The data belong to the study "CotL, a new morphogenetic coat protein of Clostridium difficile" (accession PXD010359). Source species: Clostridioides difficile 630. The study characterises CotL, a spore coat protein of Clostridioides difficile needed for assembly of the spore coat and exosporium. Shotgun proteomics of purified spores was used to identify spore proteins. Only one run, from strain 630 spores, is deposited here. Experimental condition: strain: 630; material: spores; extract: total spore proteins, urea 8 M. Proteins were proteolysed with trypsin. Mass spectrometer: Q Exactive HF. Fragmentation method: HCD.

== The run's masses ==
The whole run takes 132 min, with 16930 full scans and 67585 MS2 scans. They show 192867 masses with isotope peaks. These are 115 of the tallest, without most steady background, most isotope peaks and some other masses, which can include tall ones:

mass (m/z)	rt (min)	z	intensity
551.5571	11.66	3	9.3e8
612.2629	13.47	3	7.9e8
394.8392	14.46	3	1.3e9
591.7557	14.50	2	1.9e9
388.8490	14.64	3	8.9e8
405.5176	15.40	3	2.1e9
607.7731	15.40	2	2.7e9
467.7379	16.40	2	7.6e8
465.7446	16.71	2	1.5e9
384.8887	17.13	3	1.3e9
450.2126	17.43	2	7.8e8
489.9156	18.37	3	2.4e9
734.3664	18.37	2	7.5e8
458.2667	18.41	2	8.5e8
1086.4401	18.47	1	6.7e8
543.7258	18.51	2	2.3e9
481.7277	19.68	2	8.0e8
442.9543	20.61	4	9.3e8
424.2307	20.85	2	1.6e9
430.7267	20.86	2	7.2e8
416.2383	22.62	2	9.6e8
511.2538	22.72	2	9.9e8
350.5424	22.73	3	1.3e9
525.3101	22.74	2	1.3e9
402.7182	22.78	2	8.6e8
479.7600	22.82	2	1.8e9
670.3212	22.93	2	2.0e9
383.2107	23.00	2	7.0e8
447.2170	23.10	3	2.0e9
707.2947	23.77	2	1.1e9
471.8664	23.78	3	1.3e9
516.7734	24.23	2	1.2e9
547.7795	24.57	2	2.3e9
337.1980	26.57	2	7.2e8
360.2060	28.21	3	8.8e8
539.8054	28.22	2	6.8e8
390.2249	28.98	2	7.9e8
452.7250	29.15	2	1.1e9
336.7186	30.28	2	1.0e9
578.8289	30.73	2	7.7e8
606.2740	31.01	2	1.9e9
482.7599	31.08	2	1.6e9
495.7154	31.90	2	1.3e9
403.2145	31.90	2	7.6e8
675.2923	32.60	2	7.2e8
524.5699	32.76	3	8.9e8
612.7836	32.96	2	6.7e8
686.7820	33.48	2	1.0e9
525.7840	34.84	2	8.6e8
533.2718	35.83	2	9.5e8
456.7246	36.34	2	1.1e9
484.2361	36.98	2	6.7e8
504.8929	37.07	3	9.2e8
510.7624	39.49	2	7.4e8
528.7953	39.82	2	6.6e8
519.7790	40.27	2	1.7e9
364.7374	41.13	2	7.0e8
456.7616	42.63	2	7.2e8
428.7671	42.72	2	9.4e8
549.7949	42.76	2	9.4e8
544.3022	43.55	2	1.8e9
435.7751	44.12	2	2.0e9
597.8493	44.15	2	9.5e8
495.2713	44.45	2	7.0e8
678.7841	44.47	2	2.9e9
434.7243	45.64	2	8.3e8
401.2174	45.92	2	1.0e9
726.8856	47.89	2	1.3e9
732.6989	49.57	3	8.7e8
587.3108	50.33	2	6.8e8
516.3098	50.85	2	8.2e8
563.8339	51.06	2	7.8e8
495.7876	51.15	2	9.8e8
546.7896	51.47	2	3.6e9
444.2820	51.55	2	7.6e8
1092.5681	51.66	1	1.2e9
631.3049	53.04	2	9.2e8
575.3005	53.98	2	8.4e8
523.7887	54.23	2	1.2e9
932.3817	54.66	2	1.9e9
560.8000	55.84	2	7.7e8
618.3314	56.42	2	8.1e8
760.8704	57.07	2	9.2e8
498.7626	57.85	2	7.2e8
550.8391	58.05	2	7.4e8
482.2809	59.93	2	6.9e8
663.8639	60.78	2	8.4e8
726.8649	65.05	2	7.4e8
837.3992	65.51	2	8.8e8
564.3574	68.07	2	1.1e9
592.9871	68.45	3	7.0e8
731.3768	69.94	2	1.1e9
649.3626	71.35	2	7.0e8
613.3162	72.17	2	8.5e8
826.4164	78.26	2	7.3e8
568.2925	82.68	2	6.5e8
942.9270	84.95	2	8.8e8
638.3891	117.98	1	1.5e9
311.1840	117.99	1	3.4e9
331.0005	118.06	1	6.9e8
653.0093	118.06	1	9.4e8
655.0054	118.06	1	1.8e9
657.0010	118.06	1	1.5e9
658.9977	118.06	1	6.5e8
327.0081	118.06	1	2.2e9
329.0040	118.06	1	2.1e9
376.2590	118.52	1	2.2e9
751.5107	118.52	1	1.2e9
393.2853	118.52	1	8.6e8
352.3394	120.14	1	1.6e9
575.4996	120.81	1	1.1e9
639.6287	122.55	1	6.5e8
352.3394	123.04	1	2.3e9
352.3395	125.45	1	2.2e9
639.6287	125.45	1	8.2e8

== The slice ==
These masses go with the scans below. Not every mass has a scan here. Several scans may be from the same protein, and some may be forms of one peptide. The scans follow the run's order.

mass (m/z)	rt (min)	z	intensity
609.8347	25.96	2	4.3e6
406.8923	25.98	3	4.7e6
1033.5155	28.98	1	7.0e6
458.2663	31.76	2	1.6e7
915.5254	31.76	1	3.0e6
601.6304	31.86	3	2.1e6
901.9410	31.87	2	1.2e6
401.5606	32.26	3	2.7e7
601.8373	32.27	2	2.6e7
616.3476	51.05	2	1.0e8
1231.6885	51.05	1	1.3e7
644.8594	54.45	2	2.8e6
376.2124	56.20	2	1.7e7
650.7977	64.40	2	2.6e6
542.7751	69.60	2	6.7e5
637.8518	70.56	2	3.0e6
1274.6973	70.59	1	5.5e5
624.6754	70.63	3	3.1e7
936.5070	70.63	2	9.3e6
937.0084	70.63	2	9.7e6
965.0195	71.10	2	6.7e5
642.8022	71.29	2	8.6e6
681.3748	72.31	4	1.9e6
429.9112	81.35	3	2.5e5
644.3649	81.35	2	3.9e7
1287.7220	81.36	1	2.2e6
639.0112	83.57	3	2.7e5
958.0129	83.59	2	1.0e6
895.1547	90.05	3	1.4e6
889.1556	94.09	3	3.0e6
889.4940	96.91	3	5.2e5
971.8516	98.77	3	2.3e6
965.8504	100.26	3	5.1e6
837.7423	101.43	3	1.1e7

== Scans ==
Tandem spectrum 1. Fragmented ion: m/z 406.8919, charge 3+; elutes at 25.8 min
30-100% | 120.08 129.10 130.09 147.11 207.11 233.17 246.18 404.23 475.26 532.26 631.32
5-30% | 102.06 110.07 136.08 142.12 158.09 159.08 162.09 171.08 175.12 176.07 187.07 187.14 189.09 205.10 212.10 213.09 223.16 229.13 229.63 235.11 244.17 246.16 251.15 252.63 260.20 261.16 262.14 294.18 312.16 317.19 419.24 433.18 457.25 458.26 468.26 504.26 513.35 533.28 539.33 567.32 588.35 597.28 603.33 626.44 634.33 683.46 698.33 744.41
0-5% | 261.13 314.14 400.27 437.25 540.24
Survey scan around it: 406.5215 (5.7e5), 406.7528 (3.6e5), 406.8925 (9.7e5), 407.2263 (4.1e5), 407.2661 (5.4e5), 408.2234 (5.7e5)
Assignments: {"175.12": "y1", "246.16": "y2", "317.19": "y3", "404.23": "y4", "475.26": "y5", "588.35": "y6", "458.26": "y9++", "433.18": "b3", "532.26": "b4", "631.32": "b5", "744.41": "b6", "158.09": "y1-NH3", "229.13": "y2-NH3", "457.25": "y5-H2O", "468.26": "b4-CH4SO", "504.26": "a4", "603.33": "a5", "102.06": "immonium E"}
Peptide call: M[Oxidation]REVVIASAAR
Probability: 0.99

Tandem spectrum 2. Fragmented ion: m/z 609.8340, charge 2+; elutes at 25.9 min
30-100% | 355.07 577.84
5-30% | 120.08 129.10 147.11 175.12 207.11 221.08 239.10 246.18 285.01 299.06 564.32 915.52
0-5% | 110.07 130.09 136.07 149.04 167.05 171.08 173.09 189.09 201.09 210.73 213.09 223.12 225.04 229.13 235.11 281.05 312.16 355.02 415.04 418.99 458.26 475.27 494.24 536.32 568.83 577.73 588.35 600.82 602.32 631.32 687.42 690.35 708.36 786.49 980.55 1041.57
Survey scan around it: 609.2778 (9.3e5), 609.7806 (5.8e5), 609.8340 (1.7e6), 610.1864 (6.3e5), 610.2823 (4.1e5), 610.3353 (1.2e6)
Same neutral mass as scan 1, at another charge and at about the same time. Shared peaks include scan 1's b5, y1, y5, y6 and y9++.
Assignments: {"175.12": "y1", "475.27": "y5", "588.35": "y6", "687.42": "y7", "786.49": "y8", "915.52": "y9", "458.26": "y9++", "536.32": "y10++", "631.32": "b5", "229.13": "y2-NH3", "980.55": "b10-CH4SO", "577.84": "precursor-CH4SO++", "600.82": "precursor-H2O++"}
Peptide call: M[Oxidation]REVVIASAAR
Probability: 0.90

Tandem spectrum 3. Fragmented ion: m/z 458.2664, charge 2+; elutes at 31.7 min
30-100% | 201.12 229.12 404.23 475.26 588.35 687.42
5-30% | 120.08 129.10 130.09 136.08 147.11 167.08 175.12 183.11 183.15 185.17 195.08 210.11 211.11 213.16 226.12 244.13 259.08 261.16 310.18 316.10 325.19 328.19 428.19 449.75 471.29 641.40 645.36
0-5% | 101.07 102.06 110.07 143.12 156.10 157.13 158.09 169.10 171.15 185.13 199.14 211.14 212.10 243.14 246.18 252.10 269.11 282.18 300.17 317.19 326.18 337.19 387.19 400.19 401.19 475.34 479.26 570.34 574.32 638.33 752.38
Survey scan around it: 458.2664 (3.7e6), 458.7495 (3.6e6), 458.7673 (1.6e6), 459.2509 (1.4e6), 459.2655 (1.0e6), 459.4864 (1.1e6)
Against scan 2, this peptide measures about 303.14 Da lighter. Shared peaks include that scan's y1, y5, y6 and y7. Moved by the same mass: scan 2's b5 to 328.19 (b3 here).
Assignments: {"175.12": "y1", "317.19": "y3", "404.23": "y4", "475.26": "y5", "588.35": "y6", "687.42": "y7", "229.12": "b2", "328.19": "b3", "158.09": "y1-NH3", "300.17": "y3-NH3", "570.34": "y6-H2O", "211.11": "b2-H2O", "310.18": "b3-H2O", "102.06": "a1", "201.12": "a2", "157.13": "internal IA-CO", "171.15": "internal VV-CO", "185.13": "internal IA", "185.17": "internal VI-CO", "199.14": "internal VV", "213.16": "internal VI"}
Peptide call: EVVIASAAR
Probability: 0.99

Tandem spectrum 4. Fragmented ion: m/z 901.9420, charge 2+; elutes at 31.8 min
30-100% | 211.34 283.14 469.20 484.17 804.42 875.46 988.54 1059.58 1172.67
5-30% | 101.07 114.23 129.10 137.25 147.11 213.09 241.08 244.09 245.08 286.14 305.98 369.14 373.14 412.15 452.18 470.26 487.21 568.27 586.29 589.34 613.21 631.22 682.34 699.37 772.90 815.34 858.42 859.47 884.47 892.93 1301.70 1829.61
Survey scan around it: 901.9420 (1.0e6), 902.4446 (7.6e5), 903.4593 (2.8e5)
Assignments: {"147.11": "y1", "589.34": "y5", "804.42": "y7", "875.46": "y8", "988.54": "y9", "1059.58": "y10", "1172.67": "y11", "1301.70": "y12", "772.90": "y14++", "631.22": "b5", "815.34": "b7", "129.10": "y1-H2O", "699.37": "y6-H2O", "858.42": "y8-NH3", "241.08": "b2-H2O", "369.14": "b3-H2O", "484.17": "b4-H2O", "613.21": "b5-H2O", "892.93": "precursor-H2O++", "244.09": "internal QD", "245.08": "internal DE", "373.14": "internal EQD", "101.07": "immonium Q"}
Peptide call: EEQDELALASQNKAEK
Probability: 0.99

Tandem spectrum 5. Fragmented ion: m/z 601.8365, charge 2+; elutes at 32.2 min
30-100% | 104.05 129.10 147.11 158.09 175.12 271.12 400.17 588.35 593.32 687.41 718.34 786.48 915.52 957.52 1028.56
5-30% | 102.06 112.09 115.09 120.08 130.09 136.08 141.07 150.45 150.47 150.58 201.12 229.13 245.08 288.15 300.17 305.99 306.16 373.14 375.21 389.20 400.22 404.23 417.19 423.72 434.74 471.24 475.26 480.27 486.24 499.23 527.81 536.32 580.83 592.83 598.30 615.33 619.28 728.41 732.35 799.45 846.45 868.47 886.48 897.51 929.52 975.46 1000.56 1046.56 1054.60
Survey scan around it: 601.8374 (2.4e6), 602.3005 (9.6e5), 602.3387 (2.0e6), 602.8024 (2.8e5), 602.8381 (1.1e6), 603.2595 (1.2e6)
Relative to scan 2, the neutral mass is about 15.99 Da lighter. Recurring here: that scan's y1, y5, y6, y7, y8, y9 and y10++. Shifted by that mass: scan 2's b5 to 615.33.
Assignments: {"175.12": "y1", "404.23": "y4", "475.26": "y5", "588.35": "y6", "687.41": "y7", "786.48": "y8", "915.52": "y9", "536.32": "y10++", "288.15": "b2", "417.19": "b3", "615.33": "b5", "728.41": "b6", "799.45": "b7", "400.22": "b7++", "886.48": "b8", "957.52": "b9", "1028.56": "b10", "158.09": "y1-NH3", "300.17": "y3-NH3", "897.51": "y9-H2O", "1054.60": "y10-NH3", "527.81": "y10-NH3++", "271.12": "b2-NH3", "400.17": "b3-NH3", "499.23": "b4-NH3", "598.30": "b5-NH3", "868.47": "b8-H2O", "434.74": "b8-H2O++", "389.20": "a3", "929.52": "a9", "1000.56": "a10", "592.83": "precursor-H2O++", "102.06": "immonium E", "104.05": "immonium M", "112.09": "immonium R-NH3"}
Peptide call: MREVVIASAAR
Probability: 0.99

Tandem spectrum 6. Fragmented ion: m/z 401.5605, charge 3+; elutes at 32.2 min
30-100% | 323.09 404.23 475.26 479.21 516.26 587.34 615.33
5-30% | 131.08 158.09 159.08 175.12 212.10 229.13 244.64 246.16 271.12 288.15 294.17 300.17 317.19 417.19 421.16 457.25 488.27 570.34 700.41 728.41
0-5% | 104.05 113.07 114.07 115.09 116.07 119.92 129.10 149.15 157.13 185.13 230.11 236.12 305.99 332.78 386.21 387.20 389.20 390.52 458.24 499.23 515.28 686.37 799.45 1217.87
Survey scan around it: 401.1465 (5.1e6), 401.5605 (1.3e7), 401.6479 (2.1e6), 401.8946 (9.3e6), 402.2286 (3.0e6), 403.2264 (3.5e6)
The same neutral mass as scan 5, in a different charge state and at about the same time. Shared peaks include that scan's b2, b3, b5, b6, b7, y1, y4 and y5.
Assignments: {"175.12": "y1", "246.16": "y2", "317.19": "y3", "404.23": "y4", "475.26": "y5", "288.15": "b2", "417.19": "b3", "516.26": "b4", "615.33": "b5", "728.41": "b6", "799.45": "b7", "158.09": "y1-NH3", "229.13": "y2-NH3", "300.17": "y3-NH3", "387.20": "y4-NH3", "457.25": "y5-H2O", "458.24": "y5-NH3", "570.34": "y6-H2O", "271.12": "b2-NH3", "499.23": "b4-NH3", "389.20": "a3", "488.27": "a4", "587.34": "a5", "700.41": "a6", "131.08": "internal AS-CO", "157.13": "internal IA-CO", "159.08": "internal AS", "185.13": "internal IA", "212.10": "internal ASA-H2O", "230.11": "internal ASA", "104.05": "immonium M"}
Peptide call: MREVVIASAAR
Probability: 0.99

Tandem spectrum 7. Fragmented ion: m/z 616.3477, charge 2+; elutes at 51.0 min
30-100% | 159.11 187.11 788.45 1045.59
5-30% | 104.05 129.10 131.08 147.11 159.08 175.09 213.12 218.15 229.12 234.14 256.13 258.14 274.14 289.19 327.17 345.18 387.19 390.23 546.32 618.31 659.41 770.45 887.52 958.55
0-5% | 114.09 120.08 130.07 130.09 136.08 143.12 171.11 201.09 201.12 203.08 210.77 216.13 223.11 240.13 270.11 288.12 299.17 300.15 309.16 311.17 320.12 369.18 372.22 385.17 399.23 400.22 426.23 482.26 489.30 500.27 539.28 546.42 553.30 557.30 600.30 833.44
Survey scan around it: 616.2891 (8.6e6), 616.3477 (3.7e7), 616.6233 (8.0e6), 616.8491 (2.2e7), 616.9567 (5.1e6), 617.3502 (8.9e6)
Assignments: {"147.11": "y1", "218.15": "y2", "289.19": "y3", "390.23": "y4", "489.30": "y5", "546.32": "y6", "659.41": "y7", "788.45": "y8", "887.52": "y9", "958.55": "y10", "1045.59": "y11", "187.11": "b2", "274.14": "b3", "345.18": "b4", "129.10": "y1-H2O", "130.09": "y1-NH3", "201.12": "y2-NH3", "372.22": "y4-H2O", "770.45": "y8-H2O", "256.13": "b3-H2O", "327.17": "b4-H2O", "426.23": "b5-H2O", "159.11": "a2", "131.08": "internal SA-CO", "143.12": "internal AV-CO", "159.08": "internal SA", "171.11": "internal AV", "229.12": "internal VE", "240.13": "internal VSA-H2O", "258.14": "internal VSA", "300.15": "internal AVE", "387.19": "internal SAVE", "399.23": "internal VELG"}
Peptide call: SVSAVELGVTAAK
Probability: 0.99

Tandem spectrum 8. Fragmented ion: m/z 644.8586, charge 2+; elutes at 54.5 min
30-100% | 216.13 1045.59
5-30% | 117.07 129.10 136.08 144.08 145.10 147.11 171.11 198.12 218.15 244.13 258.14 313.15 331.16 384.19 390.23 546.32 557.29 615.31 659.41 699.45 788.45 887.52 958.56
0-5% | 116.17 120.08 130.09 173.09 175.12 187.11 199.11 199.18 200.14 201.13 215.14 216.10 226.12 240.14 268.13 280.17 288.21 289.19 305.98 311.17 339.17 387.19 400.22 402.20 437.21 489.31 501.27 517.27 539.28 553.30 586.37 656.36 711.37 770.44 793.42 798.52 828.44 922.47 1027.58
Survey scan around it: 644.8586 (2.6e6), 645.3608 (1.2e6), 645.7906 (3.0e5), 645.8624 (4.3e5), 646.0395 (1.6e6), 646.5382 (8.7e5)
Compared with scan 7, the neutral mass is about 57.02 Da heavier. Shared peaks include scan 7's y4, y5, y6, y7, y8, y9, y10 and y11. Moved by the same mass: that scan's b2 to 244.13, b3 to 331.16, b4 to 402.20.
Assignments: {"147.11": "y1", "218.15": "y2", "289.19": "y3", "390.23": "y4", "489.31": "y5", "546.32": "y6", "659.41": "y7", "788.45": "y8", "887.52": "y9", "958.56": "y10", "1045.59": "y11", "244.13": "b2", "331.16": "b3", "402.20": "b4", "501.27": "b5", "129.10": "y1-H2O", "130.09": "y1-NH3", "200.14": "y2-H2O", "201.13": "y2-NH3", "770.44": "y8-H2O", "1027.58": "y11-H2O", "226.12": "b2-H2O", "313.15": "b3-H2O", "384.19": "b4-H2O", "117.07": "a1", "216.13": "a2", "145.10": "internal TA-CO", "171.11": "internal AV", "173.09": "internal TA", "187.11": "internal VS", "240.14": "internal VSA-H2O", "258.14": "internal VSA", "387.19": "internal SAVE"}
Peptide call: [Carbamidomethyl]-SVSAVELGVTAAK
Probability: 0.60

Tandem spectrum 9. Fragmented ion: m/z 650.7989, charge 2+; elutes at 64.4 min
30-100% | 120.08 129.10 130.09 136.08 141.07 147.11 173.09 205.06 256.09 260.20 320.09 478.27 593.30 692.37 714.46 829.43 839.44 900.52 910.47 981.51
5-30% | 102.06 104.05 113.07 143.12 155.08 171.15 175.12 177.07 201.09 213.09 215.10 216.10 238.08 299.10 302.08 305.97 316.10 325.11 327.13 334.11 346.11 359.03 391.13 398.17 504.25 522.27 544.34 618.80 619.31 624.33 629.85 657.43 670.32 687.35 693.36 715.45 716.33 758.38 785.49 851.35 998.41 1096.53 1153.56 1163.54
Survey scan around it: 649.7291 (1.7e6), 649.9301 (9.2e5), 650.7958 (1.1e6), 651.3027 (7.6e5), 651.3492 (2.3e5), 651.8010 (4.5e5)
Assignments: {"147.11": "y1", "260.20": "y2", "478.27": "y4", "593.30": "y5", "692.37": "y6", "839.44": "y7", "910.47": "y8", "981.51": "y9", "1096.53": "y10", "1153.56": "y11", "205.06": "b2", "320.09": "b3", "391.13": "b4", "129.10": "y1-H2O", "130.09": "y1-NH3", "141.07": "b2-CH4SO", "256.09": "b3-CH4SO", "302.08": "b3-H2O", "327.13": "b4-CH4SO", "398.17": "b5-CH4SO", "177.07": "a2", "618.80": "precursor-CH4SO++", "215.10": "internal VD", "316.10": "internal DSM-H2O", "334.11": "internal DSM", "104.05": "immonium M", "120.08": "immonium F"}
Peptide call: M[Oxidation]GDAAFVDSMIK
Probability: 0.99

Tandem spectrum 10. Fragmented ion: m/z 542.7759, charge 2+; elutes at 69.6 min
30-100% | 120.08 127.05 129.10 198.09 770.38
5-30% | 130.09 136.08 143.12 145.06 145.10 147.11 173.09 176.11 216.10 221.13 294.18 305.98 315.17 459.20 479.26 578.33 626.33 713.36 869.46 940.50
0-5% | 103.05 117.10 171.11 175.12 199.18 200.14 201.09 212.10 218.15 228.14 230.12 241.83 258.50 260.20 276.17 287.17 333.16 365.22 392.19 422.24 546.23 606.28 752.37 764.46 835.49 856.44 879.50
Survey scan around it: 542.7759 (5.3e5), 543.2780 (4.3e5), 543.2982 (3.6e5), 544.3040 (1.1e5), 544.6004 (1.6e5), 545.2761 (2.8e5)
Assignments: {"147.11": "y1", "294.18": "y2", "365.22": "y3", "422.24": "y4", "479.26": "y5", "626.33": "y6", "713.36": "y7", "770.38": "y8", "869.46": "y9", "940.50": "y10", "145.06": "b1", "216.10": "b2", "315.17": "b3", "129.10": "y1-H2O", "130.09": "y1-NH3", "276.17": "y2-H2O", "752.37": "y8-H2O", "198.09": "b2-H2O", "287.17": "a3", "143.12": "internal AV-CO", "171.11": "internal AV", "228.14": "internal AVG", "333.16": "internal FGGA", "120.08": "immonium F"}
Peptide call: [Carbamyl]-TAVGSFGGAFK
Probability: 0.90

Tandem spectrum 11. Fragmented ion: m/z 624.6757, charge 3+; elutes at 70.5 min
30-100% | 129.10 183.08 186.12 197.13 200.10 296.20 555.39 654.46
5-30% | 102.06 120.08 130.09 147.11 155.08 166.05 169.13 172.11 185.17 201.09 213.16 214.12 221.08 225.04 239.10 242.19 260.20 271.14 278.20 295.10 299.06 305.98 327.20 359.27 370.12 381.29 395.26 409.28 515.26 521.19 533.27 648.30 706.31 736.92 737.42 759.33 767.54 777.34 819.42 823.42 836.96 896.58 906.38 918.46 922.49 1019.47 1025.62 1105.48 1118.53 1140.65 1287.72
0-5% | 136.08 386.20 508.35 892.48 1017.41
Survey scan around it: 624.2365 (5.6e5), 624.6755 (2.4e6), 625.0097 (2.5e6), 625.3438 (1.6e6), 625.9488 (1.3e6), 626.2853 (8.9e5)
Assignments: {"147.11": "y1", "260.20": "y2", "359.27": "y3", "555.39": "y5", "278.20": "y5++", "654.46": "y6", "767.54": "y7", "896.58": "y8", "1025.62": "y9", "1140.65": "y10", "1287.72": "y11", "736.92": "y13++", "836.96": "y15++", "200.10": "b2", "271.14": "b3", "1105.48": "b10", "129.10": "y1-H2O", "130.09": "y1-NH3", "242.19": "y2-H2O", "892.48": "y16-NH3++", "183.08": "b2-NH3", "172.11": "a2", "169.13": "internal VP-CO", "185.17": "internal IV-CO", "186.12": "internal GK", "197.13": "internal VP", "201.09": "internal AE", "213.16": "internal IV", "296.20": "internal VPV", "386.20": "internal AEGK", "395.26": "internal VPVV", "409.28": "internal IVPV", "521.19": "internal FDEE", "102.06": "immonium E", "120.08": "immonium F", "737.42": "y13++ isotope"}
Peptide call: AQAEGKFDEEIVPVVIK
Probability: 0.99

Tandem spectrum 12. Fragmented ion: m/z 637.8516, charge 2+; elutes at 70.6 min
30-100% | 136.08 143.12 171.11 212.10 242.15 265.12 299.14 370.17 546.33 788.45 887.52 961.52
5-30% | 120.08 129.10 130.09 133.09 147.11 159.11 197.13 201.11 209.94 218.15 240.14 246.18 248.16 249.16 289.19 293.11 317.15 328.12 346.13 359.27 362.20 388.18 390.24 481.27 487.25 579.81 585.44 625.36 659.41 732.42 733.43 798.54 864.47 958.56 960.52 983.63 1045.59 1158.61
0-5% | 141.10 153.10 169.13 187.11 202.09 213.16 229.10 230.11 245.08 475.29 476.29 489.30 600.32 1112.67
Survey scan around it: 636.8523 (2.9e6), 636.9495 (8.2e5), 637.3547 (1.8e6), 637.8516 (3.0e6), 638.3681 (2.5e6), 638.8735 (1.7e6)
Relative to scan 7, this peptide measures about 43.01 Da heavier. Shared peaks include scan 7's y4, y5, y6, y7, y8, y9, y10 and y11. Shifted by that mass: that scan's b2 to 230.11, b3 to 317.15, b4 to 388.18.
Assignments: {"147.11": "y1", "218.15": "y2", "289.19": "y3", "390.24": "y4", "489.30": "y5", "546.33": "y6", "659.41": "y7", "788.45": "y8", "887.52": "y9", "958.56": "y10", "1045.59": "y11", "230.11": "b2", "317.15": "b3", "388.18": "b4", "487.25": "b5", "129.10": "y1-H2O", "130.09": "y1-NH3", "212.10": "b2-H2O", "299.14": "b3-H2O", "370.17": "b4-H2O"}
Peptide call: [Carbamyl]-SVSAVELGVTAAK
Probability: 0.90

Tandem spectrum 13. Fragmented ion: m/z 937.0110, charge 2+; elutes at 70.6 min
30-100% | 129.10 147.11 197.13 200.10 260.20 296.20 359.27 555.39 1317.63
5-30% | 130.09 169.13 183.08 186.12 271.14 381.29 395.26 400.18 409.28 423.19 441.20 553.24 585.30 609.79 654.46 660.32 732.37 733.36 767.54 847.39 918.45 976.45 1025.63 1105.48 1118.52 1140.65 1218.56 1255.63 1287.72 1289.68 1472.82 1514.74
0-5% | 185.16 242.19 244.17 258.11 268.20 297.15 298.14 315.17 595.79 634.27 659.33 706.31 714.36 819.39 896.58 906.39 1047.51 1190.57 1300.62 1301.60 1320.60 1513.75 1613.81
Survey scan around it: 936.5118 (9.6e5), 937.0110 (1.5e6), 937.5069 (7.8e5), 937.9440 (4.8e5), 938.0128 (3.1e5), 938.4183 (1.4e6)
Assignments: {"147.11": "y1", "260.20": "y2", "359.27": "y3", "555.39": "y5", "654.46": "y6", "767.54": "y7", "896.58": "y8", "1025.63": "y9", "1140.65": "y10", "1287.72": "y11", "1472.82": "y13", "200.10": "b2", "271.14": "b3", "400.18": "b4", "585.30": "b6", "732.37": "b7", "847.39": "b8", "976.45": "b9", "1105.48": "b10", "553.24": "b10++", "1218.56": "b11", "609.79": "b11++", "1317.63": "b12", "659.33": "b12++", "1513.75": "b14", "129.10": "y1-H2O", "130.09": "y1-NH3", "242.19": "y2-H2O", "183.08": "b2-NH3", "714.36": "b7-H2O", "1190.57": "a11", "169.13": "internal VP-CO", "186.12": "internal GK", "197.13": "internal VP", "258.11": "internal AEG", "296.20": "internal VPV", "297.15": "internal EGK-H2O", "315.17": "internal EGK", "409.28": "internal IVPV"}
Peptide call: AQAEGKFDEEIVPVVIK at M+1
Probability: 0.99

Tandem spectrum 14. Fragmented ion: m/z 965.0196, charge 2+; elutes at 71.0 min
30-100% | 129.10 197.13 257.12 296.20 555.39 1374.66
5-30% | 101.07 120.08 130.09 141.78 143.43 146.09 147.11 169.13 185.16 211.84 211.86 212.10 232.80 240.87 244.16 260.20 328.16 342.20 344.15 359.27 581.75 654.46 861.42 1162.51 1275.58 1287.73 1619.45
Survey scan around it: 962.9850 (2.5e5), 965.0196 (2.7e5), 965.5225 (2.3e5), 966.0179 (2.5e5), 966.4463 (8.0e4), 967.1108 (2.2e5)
Compared with scan 11, the neutral mass is about 57.02 Da heavier. The peaks in common include that scan's y1, y2, y3, y5, y6 and y11. Shifted by that mass: scan 11's b2 to 257.12, b3 to 328.16, b10 to 1162.51.
Assignments: {"147.11": "y1", "260.20": "y2", "359.27": "y3", "555.39": "y5", "654.46": "y6", "1287.73": "y11", "257.12": "b2", "328.16": "b3", "1162.51": "b10", "581.75": "b10++", "1275.58": "b11", "1374.66": "b12", "129.10": "y1-H2O", "130.09": "y1-NH3", "101.07": "a1", "169.13": "internal VP-CO", "197.13": "internal VP", "296.20": "internal VPV", "342.20": "internal EIV", "120.08": "immonium F"}
Peptide call: [Carbamidomethyl]-AQAEGKFDEEIVPVVIK
Probability: 0.65

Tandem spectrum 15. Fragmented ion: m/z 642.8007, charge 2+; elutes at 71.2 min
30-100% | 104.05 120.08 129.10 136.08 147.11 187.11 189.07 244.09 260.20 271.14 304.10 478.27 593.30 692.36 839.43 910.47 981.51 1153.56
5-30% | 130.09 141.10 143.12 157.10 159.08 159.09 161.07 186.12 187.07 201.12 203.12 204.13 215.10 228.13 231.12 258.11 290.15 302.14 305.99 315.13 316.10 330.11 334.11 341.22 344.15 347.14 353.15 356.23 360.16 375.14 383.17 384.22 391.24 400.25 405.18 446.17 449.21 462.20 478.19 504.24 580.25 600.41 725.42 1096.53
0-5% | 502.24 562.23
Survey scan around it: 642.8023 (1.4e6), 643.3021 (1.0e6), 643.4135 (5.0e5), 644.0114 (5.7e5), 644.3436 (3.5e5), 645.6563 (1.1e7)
Relative to scan 9, this peptide measures about 16.00 Da lighter. Recurring here: that scan's y4, y5, y6, y7, y8, y9, y10 and y11. Moved by the same mass: that scan's b2 to 189.07, b3 to 304.10, b4 to 375.14.
Assignments: {"147.11": "y1", "260.20": "y2", "391.24": "y3", "478.27": "y4", "593.30": "y5", "692.36": "y6", "839.43": "y7", "910.47": "y8", "981.51": "y9", "1096.53": "y10", "1153.56": "y11", "189.07": "b2", "304.10": "b3", "375.14": "b4", "446.17": "b5", "129.10": "y1-H2O", "130.09": "y1-NH3", "161.07": "a2", "347.14": "a4", "159.08": "internal DA-CO", "187.07": "internal DA", "187.11": "internal VD-CO", "215.10": "internal VD", "244.09": "internal GDA", "258.11": "internal DAA", "290.15": "internal AAF", "302.14": "internal VDS", "315.13": "internal GDAA", "316.10": "internal DSM-H2O", "334.11": "internal DSM", "405.18": "internal DAAF", "449.21": "internal FVDS", "104.05": "immonium M", "120.08": "immonium F"}
Peptide call: MGDAAFVDSMIK
Probability: 0.99

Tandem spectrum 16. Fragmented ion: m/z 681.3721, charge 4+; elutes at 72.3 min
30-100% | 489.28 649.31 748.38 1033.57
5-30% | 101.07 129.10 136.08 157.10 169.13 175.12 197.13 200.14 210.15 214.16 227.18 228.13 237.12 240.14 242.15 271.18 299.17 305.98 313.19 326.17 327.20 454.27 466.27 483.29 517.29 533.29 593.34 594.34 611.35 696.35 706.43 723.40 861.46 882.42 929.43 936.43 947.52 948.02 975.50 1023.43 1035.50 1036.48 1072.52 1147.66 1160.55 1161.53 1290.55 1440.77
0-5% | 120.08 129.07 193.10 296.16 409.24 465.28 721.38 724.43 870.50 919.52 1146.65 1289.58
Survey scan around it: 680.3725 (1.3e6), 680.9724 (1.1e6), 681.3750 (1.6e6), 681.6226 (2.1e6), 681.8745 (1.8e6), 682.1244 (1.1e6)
Assignments: no ion series assigned
Peptide call: unassigned

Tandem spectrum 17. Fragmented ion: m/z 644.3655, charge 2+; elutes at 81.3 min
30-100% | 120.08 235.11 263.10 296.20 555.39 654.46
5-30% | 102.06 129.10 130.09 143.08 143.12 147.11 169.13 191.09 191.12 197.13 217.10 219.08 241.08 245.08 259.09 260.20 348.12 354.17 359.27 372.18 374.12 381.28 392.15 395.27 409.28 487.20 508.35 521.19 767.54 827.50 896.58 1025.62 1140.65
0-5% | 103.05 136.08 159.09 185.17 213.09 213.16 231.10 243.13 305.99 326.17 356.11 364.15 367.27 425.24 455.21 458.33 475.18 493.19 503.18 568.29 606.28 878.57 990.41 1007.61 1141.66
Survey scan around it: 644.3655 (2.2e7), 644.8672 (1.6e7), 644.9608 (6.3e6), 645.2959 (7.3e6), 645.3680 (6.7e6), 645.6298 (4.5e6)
Compared with scan 11, this peptide measures about 584.29 Da lighter. Shared peaks include that scan's y2, y3, y5, y6, y7, y8, y9 and y10. Shifted by that mass: scan 11's b10 to 521.19 (b4 here).
Assignments: {"147.11": "y1", "260.20": "y2", "359.27": "y3", "458.33": "y4", "555.39": "y5", "654.46": "y6", "767.54": "y7", "896.58": "y8", "1025.62": "y9", "1140.65": "y10", "263.10": "b2", "392.15": "b3", "521.19": "b4", "129.10": "y1-H2O", "130.09": "y1-NH3", "878.57": "y8-H2O", "1007.61": "y9-H2O", "503.18": "b4-H2O", "235.11": "a2", "364.15": "a3", "493.19": "a4", "169.13": "internal VP-CO", "185.17": "internal IV-CO", "197.13": "internal VP", "213.16": "internal IV", "231.10": "internal EE-CO", "241.08": "internal EE-H2O", "243.13": "internal EI", "245.08": "internal DE", "259.09": "internal EE", "296.20": "internal VPV", "354.17": "internal EEI-H2O", "356.11": "internal DEE-H2O", "372.18": "internal EEI", "374.12": "internal DEE", "395.27": "internal VPVV", "409.28": "internal IVPV", "487.20": "internal DEEI", "102.06": "immonium E", "120.08": "immonium F"}
Peptide call: FDEEIVPVVIK
Probability: 0.99

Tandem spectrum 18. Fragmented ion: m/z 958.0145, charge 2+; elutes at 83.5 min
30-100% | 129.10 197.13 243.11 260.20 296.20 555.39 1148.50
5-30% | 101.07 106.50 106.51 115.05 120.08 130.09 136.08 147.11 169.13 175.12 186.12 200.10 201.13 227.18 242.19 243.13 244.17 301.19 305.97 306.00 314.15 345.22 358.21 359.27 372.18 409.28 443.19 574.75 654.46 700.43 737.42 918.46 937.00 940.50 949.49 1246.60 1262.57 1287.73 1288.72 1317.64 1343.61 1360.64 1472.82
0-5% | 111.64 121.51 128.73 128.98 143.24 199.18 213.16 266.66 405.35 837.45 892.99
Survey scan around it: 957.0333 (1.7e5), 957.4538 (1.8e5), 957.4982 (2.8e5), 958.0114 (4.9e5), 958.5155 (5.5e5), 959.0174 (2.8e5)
Relative to scan 11, this peptide measures about 43.01 Da heavier. Shared peaks include scan 11's y1, y2, y3, y5, y6 and y11. Shifted by that mass: scan 11's b2 to 243.11, b3 to 314.15, b10 to 1148.50.
Assignments: {"147.11": "y1", "260.20": "y2", "359.27": "y3", "555.39": "y5", "654.46": "y6", "1287.73": "y11", "115.05": "b1", "243.11": "b2", "314.15": "b3", "443.19": "b4", "1148.50": "b10", "574.75": "b10++", "1360.64": "b12", "129.10": "y1-H2O", "130.09": "y1-NH3", "242.19": "y2-H2O", "1343.61": "b12-NH3", "949.49": "precursor-NH3++", "169.13": "internal VP-CO", "186.12": "internal GK", "197.13": "internal VP", "200.10": "internal QA", "213.16": "internal IV", "243.13": "internal EI", "296.20": "internal VPV", "101.07": "immonium Q", "120.08": "immonium F"}
Peptide call: [Carbamyl]-AQAEGKFDEEIVPVVIK
Probability: 0.85

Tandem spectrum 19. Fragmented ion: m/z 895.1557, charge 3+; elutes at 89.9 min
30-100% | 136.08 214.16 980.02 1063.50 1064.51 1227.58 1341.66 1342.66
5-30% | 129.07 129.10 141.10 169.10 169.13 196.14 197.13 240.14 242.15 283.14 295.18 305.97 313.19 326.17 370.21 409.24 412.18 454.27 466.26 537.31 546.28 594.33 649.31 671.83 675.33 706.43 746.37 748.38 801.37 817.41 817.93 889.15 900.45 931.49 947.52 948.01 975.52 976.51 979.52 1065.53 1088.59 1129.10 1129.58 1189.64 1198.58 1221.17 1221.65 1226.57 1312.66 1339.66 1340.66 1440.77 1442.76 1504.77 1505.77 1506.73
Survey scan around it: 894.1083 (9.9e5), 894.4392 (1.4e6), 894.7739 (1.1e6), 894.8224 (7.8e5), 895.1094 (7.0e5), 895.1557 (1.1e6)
Assignments: {"649.31": "y6", "748.38": "y7", "975.52": "y9", "1088.59": "y10", "1189.64": "y11", "1504.77": "y14", "979.52": "y18++", "242.15": "b2", "313.19": "b3", "1440.77": "y14-CH4SO", "947.52": "y18-CH4SO++", "295.18": "b3-H2O", "409.24": "b4-NH3", "466.26": "b5-NH3", "537.31": "b6-NH3", "594.33": "b7-NH3", "706.43": "b8-H2O", "214.16": "a2", "326.17": "internal PVE", "454.27": "internal PVEK", "948.01": "y18-CH4SO++ isotope", "980.02": "y18++ isotope", "1505.77": "y14 isotope"}
Peptide call: QIALGAGIPVEKPAM[Oxidation]TINIVC[Carbamidomethyl]GSGLR at M+2
Probability: 0.90

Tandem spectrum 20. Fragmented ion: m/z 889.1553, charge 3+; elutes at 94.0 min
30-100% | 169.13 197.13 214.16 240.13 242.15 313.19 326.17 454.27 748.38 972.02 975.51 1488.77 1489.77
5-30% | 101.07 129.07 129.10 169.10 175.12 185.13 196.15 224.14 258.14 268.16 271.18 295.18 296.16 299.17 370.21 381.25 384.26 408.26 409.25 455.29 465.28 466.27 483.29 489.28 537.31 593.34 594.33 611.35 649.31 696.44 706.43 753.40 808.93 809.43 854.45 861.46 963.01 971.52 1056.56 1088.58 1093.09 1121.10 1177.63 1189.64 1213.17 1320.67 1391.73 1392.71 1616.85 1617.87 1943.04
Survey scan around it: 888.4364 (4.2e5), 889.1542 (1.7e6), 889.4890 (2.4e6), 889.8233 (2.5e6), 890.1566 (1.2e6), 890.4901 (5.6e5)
Assignments: {"175.12": "y1", "489.28": "y5", "649.31": "y6", "748.38": "y7", "861.46": "y8", "975.51": "y9", "1088.58": "y10", "1189.64": "y11", "1320.67": "y12", "1391.73": "y13", "1488.77": "y14", "1616.85": "y15", "808.93": "y15++", "971.52": "y18++", "1056.56": "y20++", "242.15": "b2", "313.19": "b3", "483.29": "b5", "611.35": "b7", "271.18": "y2-NH3", "963.01": "y18-NH3++", "224.14": "b2-H2O", "295.18": "b3-H2O", "296.16": "b3-NH3", "408.26": "b4-H2O", "409.25": "b4-NH3", "465.28": "b5-H2O", "466.27": "b5-NH3", "537.31": "b6-NH3", "593.34": "b7-H2O", "594.33": "b7-NH3", "706.43": "b8-H2O", "101.07": "a1", "214.16": "a2", "129.07": "internal GA", "169.10": "internal PA", "169.13": "internal PV-CO", "185.13": "internal IA", "197.13": "internal PV", "240.13": "internal EK-H2O", "258.14": "internal EK", "268.16": "internal GIP", "299.17": "internal LGAG", "326.17": "internal PVE", "454.27": "internal PVEK", "809.43": "y15++ isotope", "972.02": "y18++ isotope", "1489.77": "y14 isotope", "1617.87": "y15 isotope"}
Peptide call: QIALGAGIPVEKPAMTINIVC[Carbamidomethyl]GSGLR
Probability: 0.99

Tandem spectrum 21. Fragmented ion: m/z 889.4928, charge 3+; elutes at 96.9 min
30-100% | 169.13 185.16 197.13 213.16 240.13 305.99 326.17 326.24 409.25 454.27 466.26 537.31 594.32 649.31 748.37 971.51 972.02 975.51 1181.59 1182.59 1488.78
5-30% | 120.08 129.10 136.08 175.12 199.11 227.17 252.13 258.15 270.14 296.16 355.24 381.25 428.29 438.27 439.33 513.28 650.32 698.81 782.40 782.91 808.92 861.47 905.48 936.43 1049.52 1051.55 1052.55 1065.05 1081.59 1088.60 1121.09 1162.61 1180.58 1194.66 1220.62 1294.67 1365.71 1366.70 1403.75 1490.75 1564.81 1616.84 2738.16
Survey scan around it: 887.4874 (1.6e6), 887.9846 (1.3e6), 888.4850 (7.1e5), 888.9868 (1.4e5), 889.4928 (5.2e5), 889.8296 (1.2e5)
Assignments: {"175.12": "y1", "649.31": "y6", "748.37": "y7", "861.47": "y8", "975.51": "y9", "1088.60": "y10", "1488.78": "y14", "1616.84": "y15", "808.92": "y15++", "971.51": "y18++", "296.16": "b3-NH3", "409.25": "b4-NH3", "466.26": "b5-NH3", "537.31": "b6-NH3", "594.32": "b7-NH3", "240.13": "internal SGL-H2O", "258.15": "internal SGL", "326.17": "internal PVE", "355.24": "internal IALG", "454.27": "internal PVEK", "972.02": "y18++ isotope"}
Peptide call: QIALGAGIPVEKPAMTINIVC[Carbamidomethyl]GSGLR at M+1
Probability: 0.90

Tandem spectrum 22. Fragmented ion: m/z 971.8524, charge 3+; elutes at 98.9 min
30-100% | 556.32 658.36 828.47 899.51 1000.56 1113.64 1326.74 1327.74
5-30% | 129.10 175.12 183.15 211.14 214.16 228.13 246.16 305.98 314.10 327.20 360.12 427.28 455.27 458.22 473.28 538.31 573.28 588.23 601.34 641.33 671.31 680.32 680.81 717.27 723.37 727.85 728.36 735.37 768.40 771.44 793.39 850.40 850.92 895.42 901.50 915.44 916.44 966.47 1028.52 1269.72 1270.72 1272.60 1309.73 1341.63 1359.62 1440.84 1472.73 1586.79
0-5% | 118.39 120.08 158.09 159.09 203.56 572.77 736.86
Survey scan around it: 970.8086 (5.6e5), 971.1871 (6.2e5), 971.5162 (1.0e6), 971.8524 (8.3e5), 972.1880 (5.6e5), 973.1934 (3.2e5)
Assignments: {"175.12": "y1", "246.16": "y2", "473.28": "y4", "601.34": "y5", "658.36": "y6", "771.44": "y7", "828.47": "y8", "899.51": "y9", "1000.56": "y10", "1113.64": "y11", "1269.72": "y13", "1326.74": "y14", "455.27": "b4", "556.32": "b5", "768.40": "b7", "915.44": "b8", "458.22": "b8++", "1028.52": "b9", "1272.60": "b11", "1359.62": "b12", "680.32": "b12++", "1472.73": "b13", "736.86": "b13++", "793.39": "b14++", "850.40": "b16++", "158.09": "y1-NH3", "641.33": "y6-NH3", "1309.73": "y14-NH3", "538.31": "b5-H2O", "1341.63": "b12-H2O", "671.31": "b12-H2O++", "727.85": "b13-H2O++", "427.28": "a4", "228.13": "internal NI", "327.20": "internal LGGV", "360.12": "internal PDM[Oxidation]", "588.23": "internal PDM[Oxidation]ID", "717.27": "internal PDM[Oxidation]IDE", "916.44": "b8 isotope", "1270.72": "y13 isotope", "1327.74": "y14 isotope"}
Peptide call: RANITPDM[Oxidation]IDESLLGGVLTAGLGQNIAR at M+2
Probability: 0.99

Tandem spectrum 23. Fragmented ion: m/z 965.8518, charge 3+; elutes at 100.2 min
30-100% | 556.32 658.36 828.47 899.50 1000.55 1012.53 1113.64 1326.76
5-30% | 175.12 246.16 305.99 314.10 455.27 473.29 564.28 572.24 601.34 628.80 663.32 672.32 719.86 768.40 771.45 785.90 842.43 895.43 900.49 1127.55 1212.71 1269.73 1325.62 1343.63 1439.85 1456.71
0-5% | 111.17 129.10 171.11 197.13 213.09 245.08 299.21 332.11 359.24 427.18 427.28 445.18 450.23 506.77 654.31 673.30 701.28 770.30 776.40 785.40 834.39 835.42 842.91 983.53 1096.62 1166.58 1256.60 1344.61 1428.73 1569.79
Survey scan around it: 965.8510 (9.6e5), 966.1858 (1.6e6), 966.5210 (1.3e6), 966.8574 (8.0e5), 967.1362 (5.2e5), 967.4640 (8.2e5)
Assignments: {"175.12": "y1", "246.16": "y2", "359.24": "y3", "473.29": "y4", "601.34": "y5", "658.36": "y6", "771.45": "y7", "828.47": "y8", "899.50": "y9", "1000.55": "y10", "1113.64": "y11", "1212.71": "y12", "1269.73": "y13", "1326.76": "y14", "1439.85": "y15", "455.27": "b4", "556.32": "b5", "768.40": "b7", "450.23": "b8++", "1012.53": "b9", "506.77": "b9++", "1127.55": "b10", "564.28": "b10++", "1256.60": "b11", "628.80": "b11++", "1343.63": "b12", "672.32": "b12++", "1456.71": "b13", "1569.79": "b14", "785.40": "b14++", "842.43": "b16++", "983.53": "y10-NH3", "1096.62": "y11-NH3", "1325.62": "b12-H2O", "663.32": "b12-H2O++", "719.86": "b13-H2O++", "776.40": "b14-H2O++", "427.28": "a4", "1428.73": "a13", "171.11": "internal LG", "213.09": "internal PD", "245.08": "internal DE", "314.10": "internal DES-H2O", "332.11": "internal DES", "445.18": "internal TPDM", "572.24": "internal PDMID", "701.28": "internal PDMIDE"}
Peptide call: RANITPDMIDESLLGGVLTAGLGQNIAR
Probability: 0.99

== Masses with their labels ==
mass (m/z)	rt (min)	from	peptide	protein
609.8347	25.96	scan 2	M[Oxidation]REVVIASAAR	thlA (or a close relative)
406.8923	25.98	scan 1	M[Oxidation]REVVIASAAR	thlA (or a close relative)
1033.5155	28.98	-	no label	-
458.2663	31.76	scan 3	EVVIASAAR	thlA (or a close relative)
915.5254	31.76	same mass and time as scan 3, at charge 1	EVVIASAAR	thlA (or a close relative)
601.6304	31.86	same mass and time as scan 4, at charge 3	EEQDELALASQNKAEK	thlA
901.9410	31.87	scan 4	EEQDELALASQNKAEK	thlA
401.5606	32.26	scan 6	MREVVIASAAR	thlA (or a close relative)
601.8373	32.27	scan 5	MREVVIASAAR	thlA (or a close relative)
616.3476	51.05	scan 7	SVSAVELGVTAAK	thlA (or a close relative)
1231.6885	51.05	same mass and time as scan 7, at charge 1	SVSAVELGVTAAK	thlA (or a close relative)
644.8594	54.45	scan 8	[Carbamidomethyl]-SVSAVELGVTAAK (uncertain)	thlA (or a close relative), if the peptide is right
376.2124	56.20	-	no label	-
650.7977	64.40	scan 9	M[Oxidation]GDAAFVDSMIK	thlA
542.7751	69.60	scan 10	[Carbamyl]-TAVGSFGGAFK	thlA (or a close relative)
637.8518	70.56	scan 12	[Carbamyl]-SVSAVELGVTAAK	thlA (or a close relative)
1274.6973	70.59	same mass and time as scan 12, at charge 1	[Carbamyl]-SVSAVELGVTAAK	thlA (or a close relative)
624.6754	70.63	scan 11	AQAEGKFDEEIVPVVIK	thlA
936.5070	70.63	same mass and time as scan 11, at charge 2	AQAEGKFDEEIVPVVIK	thlA
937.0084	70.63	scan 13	AQAEGKFDEEIVPVVIK at M+1	thlA
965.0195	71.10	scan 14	[Carbamidomethyl]-AQAEGKFDEEIVPVVIK (uncertain)	thlA, if the peptide is right
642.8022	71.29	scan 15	MGDAAFVDSMIK	thlA
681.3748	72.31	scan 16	no label	-
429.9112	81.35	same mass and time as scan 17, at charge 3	FDEEIVPVVIK	thlA
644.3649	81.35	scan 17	FDEEIVPVVIK	thlA
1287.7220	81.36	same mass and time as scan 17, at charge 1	FDEEIVPVVIK	thlA
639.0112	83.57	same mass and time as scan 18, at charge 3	[Carbamyl]-AQAEGKFDEEIVPVVIK	thlA
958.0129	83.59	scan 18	[Carbamyl]-AQAEGKFDEEIVPVVIK	thlA
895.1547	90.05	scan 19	QIALGAGIPVEKPAM[Oxidation]TINIVC[Carbamidomethyl]GSGLR at M+2	thlA (or a close relative)
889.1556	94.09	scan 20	QIALGAGIPVEKPAMTINIVC[Carbamidomethyl]GSGLR	thlA (or a close relative)
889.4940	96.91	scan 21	QIALGAGIPVEKPAMTINIVC[Carbamidomethyl]GSGLR at M+1	thlA (or a close relative)
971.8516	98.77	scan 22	RANITPDM[Oxidation]IDESLLGGVLTAGLGQNIAR at M+2	thlA (or a close relative)
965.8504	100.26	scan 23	RANITPDMIDESLLGGVLTAGLGQNIAR	thlA (or a close relative)
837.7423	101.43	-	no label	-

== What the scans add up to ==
- Scans 1, 2, 3, 4, 5, 6, 7, 9, 10, 11, 12, 13, 15, 17, 18, 19, 20, 21, 22 and 23: 10 peptides of Acetyl-CoA acetyltransferase (thlA, Q18AR0). These scans cover residues 1-35, 40-93, 134-145 and 173-205 of its 391 residues. 6 of the peptides could also come from a close relative. Scans 8 and 14 may belong here too.